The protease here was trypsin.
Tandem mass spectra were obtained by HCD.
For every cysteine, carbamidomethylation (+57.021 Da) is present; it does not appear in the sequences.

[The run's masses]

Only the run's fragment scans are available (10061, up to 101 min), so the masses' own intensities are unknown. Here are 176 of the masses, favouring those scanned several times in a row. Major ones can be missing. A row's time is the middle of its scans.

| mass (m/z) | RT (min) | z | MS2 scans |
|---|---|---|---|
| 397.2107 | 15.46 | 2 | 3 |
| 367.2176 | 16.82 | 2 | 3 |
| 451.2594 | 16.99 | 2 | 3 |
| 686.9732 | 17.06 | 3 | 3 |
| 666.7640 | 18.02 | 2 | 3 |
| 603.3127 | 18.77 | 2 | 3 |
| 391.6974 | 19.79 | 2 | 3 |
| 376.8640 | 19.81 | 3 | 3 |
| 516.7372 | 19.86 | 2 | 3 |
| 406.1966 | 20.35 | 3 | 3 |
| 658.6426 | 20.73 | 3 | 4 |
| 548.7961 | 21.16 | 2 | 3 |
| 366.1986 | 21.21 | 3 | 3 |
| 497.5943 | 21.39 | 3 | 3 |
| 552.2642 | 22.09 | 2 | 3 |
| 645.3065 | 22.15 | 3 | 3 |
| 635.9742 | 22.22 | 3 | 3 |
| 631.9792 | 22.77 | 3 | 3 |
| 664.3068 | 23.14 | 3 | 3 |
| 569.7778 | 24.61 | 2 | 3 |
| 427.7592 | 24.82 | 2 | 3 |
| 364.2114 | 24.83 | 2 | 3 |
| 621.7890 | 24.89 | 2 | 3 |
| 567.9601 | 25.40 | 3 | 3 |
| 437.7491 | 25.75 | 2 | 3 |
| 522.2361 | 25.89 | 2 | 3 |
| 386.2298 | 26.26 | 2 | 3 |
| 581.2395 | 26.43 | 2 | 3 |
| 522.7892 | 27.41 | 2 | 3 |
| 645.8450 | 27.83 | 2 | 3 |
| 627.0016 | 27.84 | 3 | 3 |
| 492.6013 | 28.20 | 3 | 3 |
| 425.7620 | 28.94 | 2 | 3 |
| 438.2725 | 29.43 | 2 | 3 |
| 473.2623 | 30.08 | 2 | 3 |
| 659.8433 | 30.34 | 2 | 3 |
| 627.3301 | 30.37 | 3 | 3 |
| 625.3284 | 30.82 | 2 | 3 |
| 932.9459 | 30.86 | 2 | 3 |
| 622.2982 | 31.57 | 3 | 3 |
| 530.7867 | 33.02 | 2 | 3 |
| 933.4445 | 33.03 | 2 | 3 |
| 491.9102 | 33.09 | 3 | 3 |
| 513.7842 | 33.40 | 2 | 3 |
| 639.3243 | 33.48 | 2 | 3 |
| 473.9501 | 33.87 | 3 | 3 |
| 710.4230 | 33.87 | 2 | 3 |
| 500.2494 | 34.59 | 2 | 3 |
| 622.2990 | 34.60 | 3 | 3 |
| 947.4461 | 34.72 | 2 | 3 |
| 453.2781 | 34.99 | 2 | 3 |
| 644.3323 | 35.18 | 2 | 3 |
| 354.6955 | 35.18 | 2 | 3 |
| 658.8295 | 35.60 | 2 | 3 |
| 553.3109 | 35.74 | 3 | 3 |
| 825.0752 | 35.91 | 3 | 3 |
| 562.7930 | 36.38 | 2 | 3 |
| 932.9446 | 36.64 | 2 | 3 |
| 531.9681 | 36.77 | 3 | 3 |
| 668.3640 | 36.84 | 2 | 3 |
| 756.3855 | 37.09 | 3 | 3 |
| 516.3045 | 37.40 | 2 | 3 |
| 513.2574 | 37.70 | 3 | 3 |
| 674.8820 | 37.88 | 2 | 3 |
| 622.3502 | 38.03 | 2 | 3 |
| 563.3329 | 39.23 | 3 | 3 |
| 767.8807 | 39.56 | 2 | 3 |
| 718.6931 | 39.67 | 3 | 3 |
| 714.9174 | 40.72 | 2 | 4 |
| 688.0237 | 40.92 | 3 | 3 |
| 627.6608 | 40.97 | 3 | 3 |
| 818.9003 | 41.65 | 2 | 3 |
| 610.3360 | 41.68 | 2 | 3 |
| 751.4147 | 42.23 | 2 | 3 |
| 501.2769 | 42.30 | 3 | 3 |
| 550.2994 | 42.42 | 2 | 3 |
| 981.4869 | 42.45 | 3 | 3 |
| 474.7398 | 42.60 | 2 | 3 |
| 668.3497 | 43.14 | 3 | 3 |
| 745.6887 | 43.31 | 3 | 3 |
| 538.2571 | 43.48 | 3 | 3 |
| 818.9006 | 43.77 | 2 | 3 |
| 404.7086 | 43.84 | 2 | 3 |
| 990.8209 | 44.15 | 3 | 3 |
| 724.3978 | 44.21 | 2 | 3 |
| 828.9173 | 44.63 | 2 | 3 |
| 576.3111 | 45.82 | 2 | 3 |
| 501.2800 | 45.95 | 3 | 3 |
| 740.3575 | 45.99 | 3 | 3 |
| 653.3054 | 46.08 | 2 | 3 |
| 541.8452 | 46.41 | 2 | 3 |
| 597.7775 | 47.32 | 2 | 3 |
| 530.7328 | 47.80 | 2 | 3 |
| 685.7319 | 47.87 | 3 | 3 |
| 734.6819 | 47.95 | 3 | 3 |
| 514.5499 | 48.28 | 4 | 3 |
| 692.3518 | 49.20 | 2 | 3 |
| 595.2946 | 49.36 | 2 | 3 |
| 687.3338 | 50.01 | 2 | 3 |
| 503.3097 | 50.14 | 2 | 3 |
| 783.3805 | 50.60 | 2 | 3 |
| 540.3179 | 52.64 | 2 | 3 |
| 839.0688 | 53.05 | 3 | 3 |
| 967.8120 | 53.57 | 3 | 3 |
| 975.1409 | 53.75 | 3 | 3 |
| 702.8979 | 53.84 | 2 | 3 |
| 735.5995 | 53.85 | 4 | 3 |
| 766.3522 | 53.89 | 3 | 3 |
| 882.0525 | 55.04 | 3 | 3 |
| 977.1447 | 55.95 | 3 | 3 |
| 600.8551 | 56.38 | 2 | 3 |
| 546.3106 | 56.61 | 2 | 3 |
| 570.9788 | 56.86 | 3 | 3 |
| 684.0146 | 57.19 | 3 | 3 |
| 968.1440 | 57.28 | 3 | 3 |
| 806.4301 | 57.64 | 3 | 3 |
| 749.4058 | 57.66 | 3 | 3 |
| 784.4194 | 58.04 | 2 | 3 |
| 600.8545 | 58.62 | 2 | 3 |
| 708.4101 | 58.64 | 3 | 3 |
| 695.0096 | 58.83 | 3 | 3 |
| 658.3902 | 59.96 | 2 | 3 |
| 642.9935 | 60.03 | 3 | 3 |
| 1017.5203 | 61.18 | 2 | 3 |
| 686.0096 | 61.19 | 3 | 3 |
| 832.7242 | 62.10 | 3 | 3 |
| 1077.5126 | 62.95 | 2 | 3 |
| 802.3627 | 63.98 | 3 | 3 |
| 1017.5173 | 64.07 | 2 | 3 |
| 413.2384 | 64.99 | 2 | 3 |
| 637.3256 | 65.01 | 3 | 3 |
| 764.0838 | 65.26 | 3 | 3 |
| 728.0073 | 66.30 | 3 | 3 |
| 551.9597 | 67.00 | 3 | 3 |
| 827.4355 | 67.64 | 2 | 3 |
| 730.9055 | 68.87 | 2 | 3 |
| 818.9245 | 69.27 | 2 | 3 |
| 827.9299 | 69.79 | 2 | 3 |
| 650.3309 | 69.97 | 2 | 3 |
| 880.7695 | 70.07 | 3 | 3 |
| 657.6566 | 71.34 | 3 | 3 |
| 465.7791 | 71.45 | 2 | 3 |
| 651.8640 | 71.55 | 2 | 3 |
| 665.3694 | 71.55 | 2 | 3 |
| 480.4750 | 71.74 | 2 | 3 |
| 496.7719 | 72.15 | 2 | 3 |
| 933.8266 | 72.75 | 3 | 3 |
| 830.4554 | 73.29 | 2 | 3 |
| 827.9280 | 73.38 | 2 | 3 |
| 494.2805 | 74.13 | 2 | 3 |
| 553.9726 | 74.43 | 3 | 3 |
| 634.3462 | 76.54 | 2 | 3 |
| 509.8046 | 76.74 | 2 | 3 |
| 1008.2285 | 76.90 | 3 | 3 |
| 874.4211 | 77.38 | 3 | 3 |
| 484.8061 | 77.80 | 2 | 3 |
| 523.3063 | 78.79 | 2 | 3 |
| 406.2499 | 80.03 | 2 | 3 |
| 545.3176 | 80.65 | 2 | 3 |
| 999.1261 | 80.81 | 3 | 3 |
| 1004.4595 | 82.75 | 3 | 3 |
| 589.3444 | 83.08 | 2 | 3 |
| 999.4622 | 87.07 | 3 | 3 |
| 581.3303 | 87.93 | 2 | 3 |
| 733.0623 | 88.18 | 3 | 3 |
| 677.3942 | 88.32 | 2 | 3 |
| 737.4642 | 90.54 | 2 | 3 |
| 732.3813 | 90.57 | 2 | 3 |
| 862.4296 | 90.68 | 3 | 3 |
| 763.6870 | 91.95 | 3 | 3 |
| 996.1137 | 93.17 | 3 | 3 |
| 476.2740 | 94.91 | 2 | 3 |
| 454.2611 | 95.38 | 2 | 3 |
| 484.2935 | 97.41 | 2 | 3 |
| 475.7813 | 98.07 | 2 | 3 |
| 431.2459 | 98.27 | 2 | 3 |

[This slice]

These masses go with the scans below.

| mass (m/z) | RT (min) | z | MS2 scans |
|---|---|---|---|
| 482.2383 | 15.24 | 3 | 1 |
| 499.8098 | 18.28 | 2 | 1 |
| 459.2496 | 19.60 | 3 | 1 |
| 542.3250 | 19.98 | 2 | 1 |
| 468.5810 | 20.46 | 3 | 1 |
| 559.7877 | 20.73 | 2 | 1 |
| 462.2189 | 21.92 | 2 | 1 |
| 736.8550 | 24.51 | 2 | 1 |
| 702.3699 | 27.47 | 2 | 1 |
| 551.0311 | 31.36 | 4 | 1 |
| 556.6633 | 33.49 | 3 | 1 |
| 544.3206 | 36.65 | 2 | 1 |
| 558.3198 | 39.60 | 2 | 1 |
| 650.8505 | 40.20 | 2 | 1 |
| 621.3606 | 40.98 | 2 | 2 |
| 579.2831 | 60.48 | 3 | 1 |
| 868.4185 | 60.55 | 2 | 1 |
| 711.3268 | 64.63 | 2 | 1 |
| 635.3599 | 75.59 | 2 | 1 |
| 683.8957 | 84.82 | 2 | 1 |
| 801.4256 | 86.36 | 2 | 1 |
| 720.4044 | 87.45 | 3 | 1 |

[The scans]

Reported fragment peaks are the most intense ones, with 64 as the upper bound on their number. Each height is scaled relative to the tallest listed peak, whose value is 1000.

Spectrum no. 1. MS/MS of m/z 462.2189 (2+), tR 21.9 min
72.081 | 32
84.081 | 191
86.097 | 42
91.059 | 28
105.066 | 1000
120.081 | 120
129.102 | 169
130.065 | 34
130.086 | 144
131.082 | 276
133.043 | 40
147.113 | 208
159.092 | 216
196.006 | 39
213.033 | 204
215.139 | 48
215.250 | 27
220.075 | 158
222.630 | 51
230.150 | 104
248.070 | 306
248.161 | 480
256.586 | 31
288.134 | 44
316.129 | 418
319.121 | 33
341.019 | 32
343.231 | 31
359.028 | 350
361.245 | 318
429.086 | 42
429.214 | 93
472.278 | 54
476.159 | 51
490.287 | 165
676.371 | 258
Peak labels:
Imm-K-NH3: 84.081
Imm-L/I: 86.097
y1-H2O: 129.102
y1-NH3: 130.086
Imm-C(cam): 133.043
y1: 147.113
Imm-W: 159.092
int. IT: 215.139
a2: 220.075
y2-H2O: 230.150
b2: 248.070
y2: 248.161
int. WE-CO: 288.134
int. WE: 316.129
y3-H2O: 343.231
y3: 361.245
int. WEI: 429.214
y4-H2O: 472.278
int. CWE: 476.159
y4: 490.287
y5: 676.371
Proposed sequence: SCWEITK [99%]

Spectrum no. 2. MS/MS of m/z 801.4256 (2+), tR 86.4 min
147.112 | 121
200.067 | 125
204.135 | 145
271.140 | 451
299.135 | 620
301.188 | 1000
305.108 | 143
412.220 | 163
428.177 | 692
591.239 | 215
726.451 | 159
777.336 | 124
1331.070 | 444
Peak labels:
y1: 147.112
b2: 200.067
y2: 204.135
a3: 271.140
b3: 299.135
y3: 301.188
y4-NH3: 412.220
b4: 428.177
b5: 591.239
y7: 726.451
Proposed sequence: [+27.9949]-GNVEYWVALIQPGK [90%]

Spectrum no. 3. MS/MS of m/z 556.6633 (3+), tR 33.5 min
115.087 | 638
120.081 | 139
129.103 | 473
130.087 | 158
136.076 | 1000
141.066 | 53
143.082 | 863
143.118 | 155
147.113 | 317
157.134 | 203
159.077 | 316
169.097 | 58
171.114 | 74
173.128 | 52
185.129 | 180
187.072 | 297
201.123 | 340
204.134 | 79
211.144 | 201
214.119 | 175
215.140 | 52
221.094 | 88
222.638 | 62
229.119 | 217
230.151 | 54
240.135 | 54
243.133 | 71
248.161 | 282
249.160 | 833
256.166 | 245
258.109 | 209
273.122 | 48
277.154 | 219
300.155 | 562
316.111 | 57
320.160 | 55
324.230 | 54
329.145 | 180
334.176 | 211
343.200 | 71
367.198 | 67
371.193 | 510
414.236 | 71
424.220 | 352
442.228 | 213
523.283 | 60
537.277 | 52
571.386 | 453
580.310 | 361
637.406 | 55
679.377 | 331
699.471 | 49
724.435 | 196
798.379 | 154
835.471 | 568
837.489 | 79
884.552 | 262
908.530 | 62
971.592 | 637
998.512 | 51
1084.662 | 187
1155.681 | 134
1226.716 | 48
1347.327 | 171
Peak labels:
a2: 115.087
y1-H2O: 129.103
y1-NH3: 130.087
b2: 143.082
y1: 147.113
b3: 214.119
y2-H2O: 230.151
y2: 248.161
int. LAA: 256.166
int. AAD: 258.109
int. SGQ: 273.122
int. ADL: 300.155
int. PLI: 324.230
b4: 329.145
int. AAIS: 343.200
int. AADL: 371.193
a5: 414.236
b5-H2O: 424.220
b5: 442.228
y5: 571.386
b8-H2O: 679.377
y6: 699.471
y8: 884.552
y9: 971.592
y10: 1084.662
Proposed sequence: AAADLAAISGQKPLITK [99%]

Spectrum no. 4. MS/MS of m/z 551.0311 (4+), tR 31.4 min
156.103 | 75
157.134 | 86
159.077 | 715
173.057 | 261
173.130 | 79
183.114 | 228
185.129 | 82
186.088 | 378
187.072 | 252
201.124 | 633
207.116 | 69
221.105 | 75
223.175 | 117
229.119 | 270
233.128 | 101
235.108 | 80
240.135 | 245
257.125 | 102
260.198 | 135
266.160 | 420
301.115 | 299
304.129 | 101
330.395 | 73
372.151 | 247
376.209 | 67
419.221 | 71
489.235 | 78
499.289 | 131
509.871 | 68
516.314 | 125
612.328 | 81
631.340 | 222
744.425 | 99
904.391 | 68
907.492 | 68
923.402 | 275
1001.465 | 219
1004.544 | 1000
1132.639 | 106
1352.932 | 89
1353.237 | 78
Peak labels:
b2: 173.057
int. ANA: 257.125
y2: 260.198
int. DAN: 301.115
int. DQQ: 372.151
int. PYLD: 489.235
y4-NH3: 499.289
y4: 516.314
y5: 631.340
y6: 744.425
y7: 907.492
y8: 1004.544
y9: 1132.639
Proposed sequence: GDIDANAFQHKPYLDQQIK [90%]

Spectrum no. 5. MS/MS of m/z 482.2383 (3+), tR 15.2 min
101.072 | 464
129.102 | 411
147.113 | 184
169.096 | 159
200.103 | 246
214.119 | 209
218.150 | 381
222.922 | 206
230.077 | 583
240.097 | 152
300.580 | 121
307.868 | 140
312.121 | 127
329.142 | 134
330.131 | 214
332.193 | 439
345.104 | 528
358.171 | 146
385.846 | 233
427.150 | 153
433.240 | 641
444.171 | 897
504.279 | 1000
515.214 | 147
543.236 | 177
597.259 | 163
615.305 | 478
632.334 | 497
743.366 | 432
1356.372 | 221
Peak labels:
Imm-Q: 101.072
y1-H2O: 129.102
y1: 147.113
int. AQ: 200.103
b2: 214.119
y2: 218.150
int. ND: 230.077
b3-NH3: 312.121
b3: 329.142
int. DDV: 330.131
y3: 332.193
int. NDD: 345.104
int. ATNA: 358.171
b4-NH3: 427.150
y4: 433.240
b4: 444.171
y5: 504.279
b5: 543.236
b6-NH3: 597.259
y6-NH3: 615.305
y6: 632.334
y7-NH3: 743.366
Proposed sequence: VNDDVAAQQATNAK [99%]

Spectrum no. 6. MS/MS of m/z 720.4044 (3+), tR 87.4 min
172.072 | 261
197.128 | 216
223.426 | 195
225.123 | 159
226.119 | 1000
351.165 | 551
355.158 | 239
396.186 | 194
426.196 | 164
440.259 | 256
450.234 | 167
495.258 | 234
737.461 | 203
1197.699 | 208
Peak labels:
b2-NH3: 225.123
int. PQE: 355.158
b4: 396.186
int. PQEA: 426.196
y4: 440.259
b5: 495.258
y7: 737.461
y11: 1197.699
Proposed sequence: QIGN[-17.0265]VELPQEAFLAILHVGK [20%]; or QIGNVELPQ[-17.0265]EAFLAILHVGK [15%]; or Q[-17.0265]IGNVELPQEAFLAILHVGK [5%]

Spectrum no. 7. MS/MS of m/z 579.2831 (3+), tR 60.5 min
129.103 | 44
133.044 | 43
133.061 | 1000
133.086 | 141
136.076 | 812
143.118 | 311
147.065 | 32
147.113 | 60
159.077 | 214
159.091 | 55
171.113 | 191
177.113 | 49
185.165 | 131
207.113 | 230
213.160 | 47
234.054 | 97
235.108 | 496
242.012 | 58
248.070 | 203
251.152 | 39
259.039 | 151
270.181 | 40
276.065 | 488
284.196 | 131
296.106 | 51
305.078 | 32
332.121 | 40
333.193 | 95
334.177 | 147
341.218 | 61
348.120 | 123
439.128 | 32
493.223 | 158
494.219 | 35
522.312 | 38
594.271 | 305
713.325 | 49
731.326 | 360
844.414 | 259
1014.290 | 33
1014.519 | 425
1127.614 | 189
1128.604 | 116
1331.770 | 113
Peak labels:
y1-H2O: 129.103
Imm-C(cam): 133.044
Imm-Y: 136.076
int. AV-CO: 143.118
y1: 147.113
Imm-W: 159.091
int. AV: 171.113
int. VL-CO: 185.165
int. YA-CO: 207.113
int. VL: 213.160
int. YA: 235.108
a2: 248.070
int. IH: 251.152
int. VLG: 270.181
b2: 276.065
int. AVL: 284.196
y2: 333.193
int. YAV: 334.177
int. AVLG: 341.218
b3: 439.128
y3: 493.223
y4: 594.271
y5-H2O: 713.325
y5: 731.326
y6: 844.414
y8: 1014.519
y9: 1127.614
Proposed sequence: DCYAVLGIIHTCWK [99%]

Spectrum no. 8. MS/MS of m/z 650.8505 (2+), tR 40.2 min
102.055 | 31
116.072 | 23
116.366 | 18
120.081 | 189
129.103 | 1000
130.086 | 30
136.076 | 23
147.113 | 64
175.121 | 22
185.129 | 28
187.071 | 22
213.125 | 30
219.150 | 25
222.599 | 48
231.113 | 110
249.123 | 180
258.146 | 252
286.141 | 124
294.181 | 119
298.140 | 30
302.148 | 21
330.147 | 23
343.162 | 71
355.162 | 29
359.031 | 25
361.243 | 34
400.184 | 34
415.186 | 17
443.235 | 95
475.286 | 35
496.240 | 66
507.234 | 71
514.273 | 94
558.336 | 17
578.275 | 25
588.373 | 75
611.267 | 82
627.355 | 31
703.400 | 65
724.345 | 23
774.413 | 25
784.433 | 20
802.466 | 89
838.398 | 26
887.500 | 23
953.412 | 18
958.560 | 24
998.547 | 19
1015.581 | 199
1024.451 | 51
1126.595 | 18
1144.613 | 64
Peak labels: nothing assigned
Proposed sequence: unknown

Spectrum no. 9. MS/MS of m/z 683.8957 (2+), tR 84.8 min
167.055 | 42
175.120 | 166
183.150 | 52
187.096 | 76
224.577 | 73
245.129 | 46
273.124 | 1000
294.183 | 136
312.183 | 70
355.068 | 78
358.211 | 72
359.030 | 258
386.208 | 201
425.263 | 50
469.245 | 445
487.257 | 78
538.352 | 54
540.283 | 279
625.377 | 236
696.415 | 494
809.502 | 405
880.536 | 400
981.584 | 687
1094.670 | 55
Peak labels:
y1: 175.120
a2: 245.129
b2: 273.124
y2: 312.183
a3: 358.211
b3: 386.208
y3: 425.263
b4-H2O: 469.245
b4: 487.257
y4: 538.352
b5-H2O: 540.283
y5: 625.377
y6: 696.415
y7: 809.502
y8: 880.536
y9: 981.584
y10: 1094.670
Proposed sequence: [+27.9949]-FPITAIASILHR [85%]

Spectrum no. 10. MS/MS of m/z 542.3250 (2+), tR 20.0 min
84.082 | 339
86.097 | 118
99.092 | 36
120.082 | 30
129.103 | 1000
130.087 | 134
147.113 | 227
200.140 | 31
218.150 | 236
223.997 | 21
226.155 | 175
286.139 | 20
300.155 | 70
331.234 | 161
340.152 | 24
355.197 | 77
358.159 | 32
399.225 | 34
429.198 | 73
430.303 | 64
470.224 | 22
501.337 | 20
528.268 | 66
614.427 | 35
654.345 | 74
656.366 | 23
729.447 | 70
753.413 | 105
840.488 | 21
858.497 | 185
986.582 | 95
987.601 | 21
Peak labels:
Imm-K-NH3: 84.082
Imm-L/I: 86.097
b2: 226.155
int. LDA: 300.155
int. ELD-H2O: 340.152
b3: 355.197
int. ELD: 358.159
int. ELDA: 429.198
y4: 430.303
y5: 501.337
b6: 654.345
y7: 729.447
y8-H2O: 840.488
y8: 858.497
Proposed sequence: KPELDAKLVA [70%]

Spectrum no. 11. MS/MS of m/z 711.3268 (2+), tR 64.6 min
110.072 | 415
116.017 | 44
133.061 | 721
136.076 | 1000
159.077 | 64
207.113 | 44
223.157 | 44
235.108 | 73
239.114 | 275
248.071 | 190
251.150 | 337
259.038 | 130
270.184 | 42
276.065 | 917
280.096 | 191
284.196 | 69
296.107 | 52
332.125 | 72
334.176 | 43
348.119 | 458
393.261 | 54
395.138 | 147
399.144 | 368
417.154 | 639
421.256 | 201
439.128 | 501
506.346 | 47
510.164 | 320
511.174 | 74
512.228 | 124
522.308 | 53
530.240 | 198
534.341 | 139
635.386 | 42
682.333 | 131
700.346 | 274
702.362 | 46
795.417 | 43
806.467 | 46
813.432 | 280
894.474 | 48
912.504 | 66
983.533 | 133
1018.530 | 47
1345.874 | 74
Against scan 7, this peptide measures about 314.19 Da lighter. The peaks in common include that scan's b2 and b3. Moved by the same mass: scan 7's y8 to 700.346 (y6 here), y9 to 813.432 (y7 here).
Peak labels:
Imm-H: 110.072
Imm-Y: 136.076
int. YA-CO: 207.113
int. IH-CO: 223.157
int. YA: 235.108
int. HT: 239.114
a2: 248.071
int. IH: 251.150
int. VLG: 270.184
b2: 276.065
y2: 280.096
int. AVL: 284.196
int. YAV: 334.176
int. CYA: 395.138
y3-H2O: 399.144
y3: 417.154
int. GIIH: 421.256
b3: 439.128
b4: 510.164
y4-H2O: 512.228
y4: 530.240
y6-H2O: 682.333
y6: 700.346
y7-H2O: 795.417
y7: 813.432
y8: 912.504
y9: 983.533
Proposed sequence: DCYAVLGIIHTC [90%]

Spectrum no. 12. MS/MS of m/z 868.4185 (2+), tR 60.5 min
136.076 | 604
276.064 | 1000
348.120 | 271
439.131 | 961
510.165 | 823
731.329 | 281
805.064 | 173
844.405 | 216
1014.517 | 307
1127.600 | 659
The same neutral mass as scan 7, in a different charge state and at about the same time. Shared peaks include scan 7's b2, b3, y5, y6, y8 and y9.
Peak labels:
Imm-Y: 136.076
b2: 276.064
b3: 439.131
b4: 510.165
y5: 731.329
y6: 844.405
y8: 1014.517
y9: 1127.600
Proposed sequence: DCYAVLGIIHTCWK [99%]

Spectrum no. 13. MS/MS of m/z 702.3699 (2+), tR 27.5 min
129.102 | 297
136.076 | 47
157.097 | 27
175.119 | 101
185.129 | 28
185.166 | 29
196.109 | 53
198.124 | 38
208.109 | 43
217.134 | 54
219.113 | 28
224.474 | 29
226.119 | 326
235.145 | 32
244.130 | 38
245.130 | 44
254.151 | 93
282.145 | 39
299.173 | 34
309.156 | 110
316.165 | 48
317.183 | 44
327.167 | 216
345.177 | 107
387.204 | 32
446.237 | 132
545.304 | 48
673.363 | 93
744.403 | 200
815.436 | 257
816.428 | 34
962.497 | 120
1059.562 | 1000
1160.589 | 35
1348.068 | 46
Peak labels:
a1: 129.102
b1: 157.097
y1: 175.119
int. PF-CO: 217.134
int. FA: 219.113
b2-H2O: 226.119
b2: 244.130
int. PF: 245.130
int. AQV: 299.173
int. PFA: 316.165
a3: 317.183
b3-H2O: 327.167
b3: 345.177
int. PFAA: 387.204
y4: 446.237
y5: 545.304
y6: 673.363
y7: 744.403
y8: 815.436
y9: 962.497
y10: 1059.562
Proposed sequence: [+27.9949]-KSTPFAAQVAAER [55%]; or KS[+27.9949]TPFAAQVAAER [30%]

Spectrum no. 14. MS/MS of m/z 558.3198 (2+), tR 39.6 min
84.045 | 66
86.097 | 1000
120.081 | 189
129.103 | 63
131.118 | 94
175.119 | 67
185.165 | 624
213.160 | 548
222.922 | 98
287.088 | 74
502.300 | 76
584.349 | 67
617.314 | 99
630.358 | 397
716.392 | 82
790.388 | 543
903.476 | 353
Peak labels:
Imm-L/I: 86.097
y1: 175.119
a2: 185.165
b2: 213.160
y4: 502.300
y6: 630.358
y7: 790.388
y8: 903.476
Proposed sequence: VLLCGAVLS[+27.9949]R [85%]

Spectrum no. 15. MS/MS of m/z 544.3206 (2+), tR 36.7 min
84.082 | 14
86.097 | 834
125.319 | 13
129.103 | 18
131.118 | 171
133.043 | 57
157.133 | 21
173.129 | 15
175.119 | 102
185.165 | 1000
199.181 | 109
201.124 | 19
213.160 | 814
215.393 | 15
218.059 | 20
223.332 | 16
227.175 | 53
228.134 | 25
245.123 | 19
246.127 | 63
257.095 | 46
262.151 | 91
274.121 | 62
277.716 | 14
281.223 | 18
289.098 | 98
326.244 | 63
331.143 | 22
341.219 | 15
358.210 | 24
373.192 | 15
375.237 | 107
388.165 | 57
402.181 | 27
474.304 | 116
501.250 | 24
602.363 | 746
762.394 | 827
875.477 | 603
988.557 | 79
Relative to scan 14, the neutral mass is about 28.00 Da lighter. Recurring here: scan 14's b2 and y1. Shifted by that mass: scan 14's y4 to 474.304, y6 to 602.363, y7 to 762.394, y8 to 875.477.
Peak labels:
Imm-L/I: 86.097
Imm-C(cam): 133.043
int. LS-CO: 173.129
y1: 175.119
a2: 185.165
int. LL-CO: 199.181
int. LS: 201.124
b2: 213.160
int. CG: 218.059
int. LL: 227.175
int. GAV: 228.134
y2-NH3: 245.123
int. LC-CO: 246.127
y2: 262.151
int. LC: 274.121
int. CGA: 289.098
b3: 326.244
int. LCG: 331.143
int. GAVL: 341.219
y3-NH3: 358.210
y7-NH3++: 373.192
y3: 375.237
int. CGAV: 388.165
int. LCGA: 402.181
y4: 474.304
y6: 602.363
y7: 762.394
y8: 875.477
y9: 988.557
Proposed sequence: VLLCGAVLSR [99%]

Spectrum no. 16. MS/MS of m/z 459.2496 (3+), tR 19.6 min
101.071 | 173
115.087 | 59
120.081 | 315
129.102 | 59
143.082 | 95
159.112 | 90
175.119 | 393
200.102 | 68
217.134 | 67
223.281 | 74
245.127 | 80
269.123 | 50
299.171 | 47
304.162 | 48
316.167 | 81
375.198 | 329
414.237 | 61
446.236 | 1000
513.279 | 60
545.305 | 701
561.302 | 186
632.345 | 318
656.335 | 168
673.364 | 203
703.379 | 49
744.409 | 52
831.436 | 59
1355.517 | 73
Peak labels:
Imm-Q: 101.071
int. AA-CO: 115.087
Imm-F: 120.081
int. AA: 143.082
y1: 175.119
int. AQ: 200.102
int. PF-CO: 217.134
int. PF: 245.127
b3-H2O: 299.171
y2: 304.162
int. PFA: 316.167
y3: 375.198
b4: 414.237
y4: 446.236
y5: 545.305
b5: 561.302
b6: 632.345
y6-NH3: 656.335
y6: 673.364
b7: 703.379
y7: 744.409
b8: 831.436
Proposed sequence: KSTPFAAQVAAER [99%]

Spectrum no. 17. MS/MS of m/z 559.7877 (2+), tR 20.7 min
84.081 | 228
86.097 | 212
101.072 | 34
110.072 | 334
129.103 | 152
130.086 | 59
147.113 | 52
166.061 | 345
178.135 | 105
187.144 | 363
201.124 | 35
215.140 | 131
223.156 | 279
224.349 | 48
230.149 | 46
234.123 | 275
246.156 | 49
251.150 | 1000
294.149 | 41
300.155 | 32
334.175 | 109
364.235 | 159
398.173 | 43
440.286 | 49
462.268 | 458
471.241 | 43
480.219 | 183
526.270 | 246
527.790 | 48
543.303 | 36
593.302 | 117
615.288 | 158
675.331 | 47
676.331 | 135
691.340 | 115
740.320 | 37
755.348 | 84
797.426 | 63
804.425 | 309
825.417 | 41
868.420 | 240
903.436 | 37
Peak labels:
Imm-K-NH3: 84.081
Imm-L/I: 86.097
Imm-H: 110.072
y1-H2O: 129.103
y1-NH3: 130.086
y1: 147.113
a2: 223.156
y2-CH4SO: 230.149
b2: 251.150
y2: 294.149
b3: 364.235
y4-CH4SO: 440.286
prec-CH4SO++: 527.790
b5: 615.288
y6-CH4SO: 691.340
a7: 797.426
y7-CH4SO: 804.425
b7: 825.417
y7: 868.420
Proposed sequence: LHINDPIM[+15.9949]K with a sodium ion in place of a proton (+21.982 Da) (unlocalised) [90%]

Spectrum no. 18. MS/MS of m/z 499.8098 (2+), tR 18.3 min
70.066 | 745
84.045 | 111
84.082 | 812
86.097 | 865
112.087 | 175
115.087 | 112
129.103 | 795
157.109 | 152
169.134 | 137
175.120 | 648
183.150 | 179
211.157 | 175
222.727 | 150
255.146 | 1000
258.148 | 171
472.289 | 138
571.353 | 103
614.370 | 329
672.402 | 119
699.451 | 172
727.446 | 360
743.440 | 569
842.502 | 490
Peak labels:
Imm-P: 70.066
Imm-L/I: 86.097
Imm-R-NH3: 112.087
y1-H2O: 157.109
y1: 175.120
y2-NH3: 255.146
y4: 472.289
y5: 571.353
b6: 614.370
y6: 672.402
a7: 699.451
b7: 727.446
y7: 743.440
y8: 842.502
Proposed sequence: RVATVSLPR [99%]

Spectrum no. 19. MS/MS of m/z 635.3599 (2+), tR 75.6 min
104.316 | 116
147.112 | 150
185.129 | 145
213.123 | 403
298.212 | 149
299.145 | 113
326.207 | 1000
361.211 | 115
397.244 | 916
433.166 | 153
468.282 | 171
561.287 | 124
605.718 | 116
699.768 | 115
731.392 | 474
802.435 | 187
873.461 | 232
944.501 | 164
Peak labels:
y1: 147.112
a2: 185.129
b2: 213.123
a3: 298.212
b3: 326.207
y3: 361.211
b4: 397.244
b5: 468.282
y5: 561.287
y7: 731.392
y8: 802.435
y9: 873.461
y10: 944.501
Proposed sequence: [+27.9949]-AILAAAGIAEDVK [90%]

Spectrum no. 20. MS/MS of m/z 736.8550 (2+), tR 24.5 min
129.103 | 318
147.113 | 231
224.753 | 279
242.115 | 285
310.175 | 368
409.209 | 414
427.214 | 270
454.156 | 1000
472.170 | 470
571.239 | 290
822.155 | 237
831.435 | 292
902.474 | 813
Peak labels:
y1-H2O: 129.103
y1: 147.113
b2: 242.115
b4-H2O: 454.156
b4: 472.170
b5: 571.239
y8: 831.435
y9: 902.474
Proposed sequence: [+27.9949]-VNDDVAAQQATNAK [40%]

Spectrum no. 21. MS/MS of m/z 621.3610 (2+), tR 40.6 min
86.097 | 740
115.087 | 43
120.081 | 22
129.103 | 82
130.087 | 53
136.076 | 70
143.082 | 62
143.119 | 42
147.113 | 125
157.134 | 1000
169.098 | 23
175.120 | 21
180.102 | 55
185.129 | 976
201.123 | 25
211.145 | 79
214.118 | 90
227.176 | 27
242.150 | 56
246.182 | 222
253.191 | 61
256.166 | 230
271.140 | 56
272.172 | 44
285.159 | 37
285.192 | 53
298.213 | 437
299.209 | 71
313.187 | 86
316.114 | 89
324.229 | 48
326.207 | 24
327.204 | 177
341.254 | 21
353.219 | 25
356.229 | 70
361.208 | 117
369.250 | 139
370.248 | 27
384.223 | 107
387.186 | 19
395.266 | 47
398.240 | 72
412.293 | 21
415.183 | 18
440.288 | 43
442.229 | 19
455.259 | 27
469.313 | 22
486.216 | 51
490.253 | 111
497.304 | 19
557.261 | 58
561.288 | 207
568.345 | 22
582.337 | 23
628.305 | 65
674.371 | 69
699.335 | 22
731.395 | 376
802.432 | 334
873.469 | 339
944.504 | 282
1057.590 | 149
Compared with scan 19, the neutral mass is about 28.00 Da lighter. The peaks in common include that scan's y1, y3, y5, y7, y8, y9 and y10. Shifted by that mass: that scan's b2 to 185.129, b3 to 298.213, b4 to 369.250, b5 to 440.288.
Peak labels:
Imm-L/I: 86.097
int. AA-CO: 115.087
y1-H2O: 129.103
y1-NH3: 130.087
int. AA: 143.082
y1: 147.113
a2: 157.134
b2: 185.129
int. AAA: 214.118
int. IL: 227.176
int. AGI: 242.150
y2: 246.182
int. LAA: 256.166
int. AAAG: 271.140
b3: 298.213
int. AAGI: 313.187
int. AED: 316.114
int. LAAA: 327.204
a4: 341.254
y3: 361.208
b4: 369.250
a5: 412.293
int. AEDV: 415.183
b5: 440.288
y4: 490.253
y5: 561.288
b7: 568.345
y6: 674.371
y7: 731.395
y8: 802.432
y9: 873.469
y10: 944.504
y11: 1057.590
Proposed sequence: AILAAAGIAEDVK [99%]

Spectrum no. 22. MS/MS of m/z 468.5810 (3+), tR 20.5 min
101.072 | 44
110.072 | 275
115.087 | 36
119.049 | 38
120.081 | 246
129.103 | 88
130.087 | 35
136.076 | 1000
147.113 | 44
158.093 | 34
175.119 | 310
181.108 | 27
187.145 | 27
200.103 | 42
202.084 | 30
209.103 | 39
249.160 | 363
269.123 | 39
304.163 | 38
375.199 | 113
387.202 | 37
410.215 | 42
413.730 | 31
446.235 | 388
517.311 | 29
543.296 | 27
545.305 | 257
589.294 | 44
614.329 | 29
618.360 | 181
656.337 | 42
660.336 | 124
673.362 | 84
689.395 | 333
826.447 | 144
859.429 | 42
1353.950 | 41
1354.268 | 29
Peak labels:
Imm-Q: 101.072
Imm-F: 120.081
y1-NH3: 158.093
y1: 175.119
y2: 304.163
y3: 375.199
int. PFAA: 387.202
y4: 446.235
y5: 545.305
b5: 589.294
int. PFAAQV: 614.329
y6-NH3: 656.337
b6: 660.336
y6: 673.362
b8: 859.429
Proposed sequence: KS[+27.9949]TPFAAQVAAER [45%]; or KST[+27.9949]PFAAQVAAER [35%]; or [+27.9949]-KSTPFAAQVAAER [5%]

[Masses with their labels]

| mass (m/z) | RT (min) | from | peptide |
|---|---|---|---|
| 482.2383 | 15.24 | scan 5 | VNDDVAAQQATNAK |
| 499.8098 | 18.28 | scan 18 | RVATVSLPR |
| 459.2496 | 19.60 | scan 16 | KSTPFAAQVAAER |
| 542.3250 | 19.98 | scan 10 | KPELDAKLVA (uncertain) |
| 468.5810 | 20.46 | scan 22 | KS[+27.9949]TPFAAQVAAER (site uncertain) |
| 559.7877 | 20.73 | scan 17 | LHINDPIM[+15.9949]K + a sodium ion in place of a proton (+21.982 Da) (site open) |
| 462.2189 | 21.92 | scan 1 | SCWEITK |
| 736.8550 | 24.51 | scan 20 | [+27.9949]-VNDDVAAQQATNAK (only a guess) |
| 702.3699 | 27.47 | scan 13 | [+27.9949]-KSTPFAAQVAAER (site uncertain) |
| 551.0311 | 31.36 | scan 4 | GDIDANAFQHKPYLDQQIK |
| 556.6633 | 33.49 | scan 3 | AAADLAAISGQKPLITK |
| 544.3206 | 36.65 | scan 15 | VLLCGAVLSR |
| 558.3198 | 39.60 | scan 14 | VLLCGAVLS[+27.9949]R |
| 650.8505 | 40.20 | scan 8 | no label |
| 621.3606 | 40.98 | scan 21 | AILAAAGIAEDVK |
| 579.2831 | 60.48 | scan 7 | DCYAVLGIIHTCWK |
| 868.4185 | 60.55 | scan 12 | DCYAVLGIIHTCWK |
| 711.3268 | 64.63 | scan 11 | DCYAVLGIIHTC |
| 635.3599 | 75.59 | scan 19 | [+27.9949]-AILAAAGIAEDVK |
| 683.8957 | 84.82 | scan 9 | [+27.9949]-FPITAIASILHR |
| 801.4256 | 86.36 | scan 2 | [+27.9949]-GNVEYWVALIQPGK |
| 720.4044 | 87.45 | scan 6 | QIGN[-17.0265]VELPQEAFLAILHVGK (only a guess) |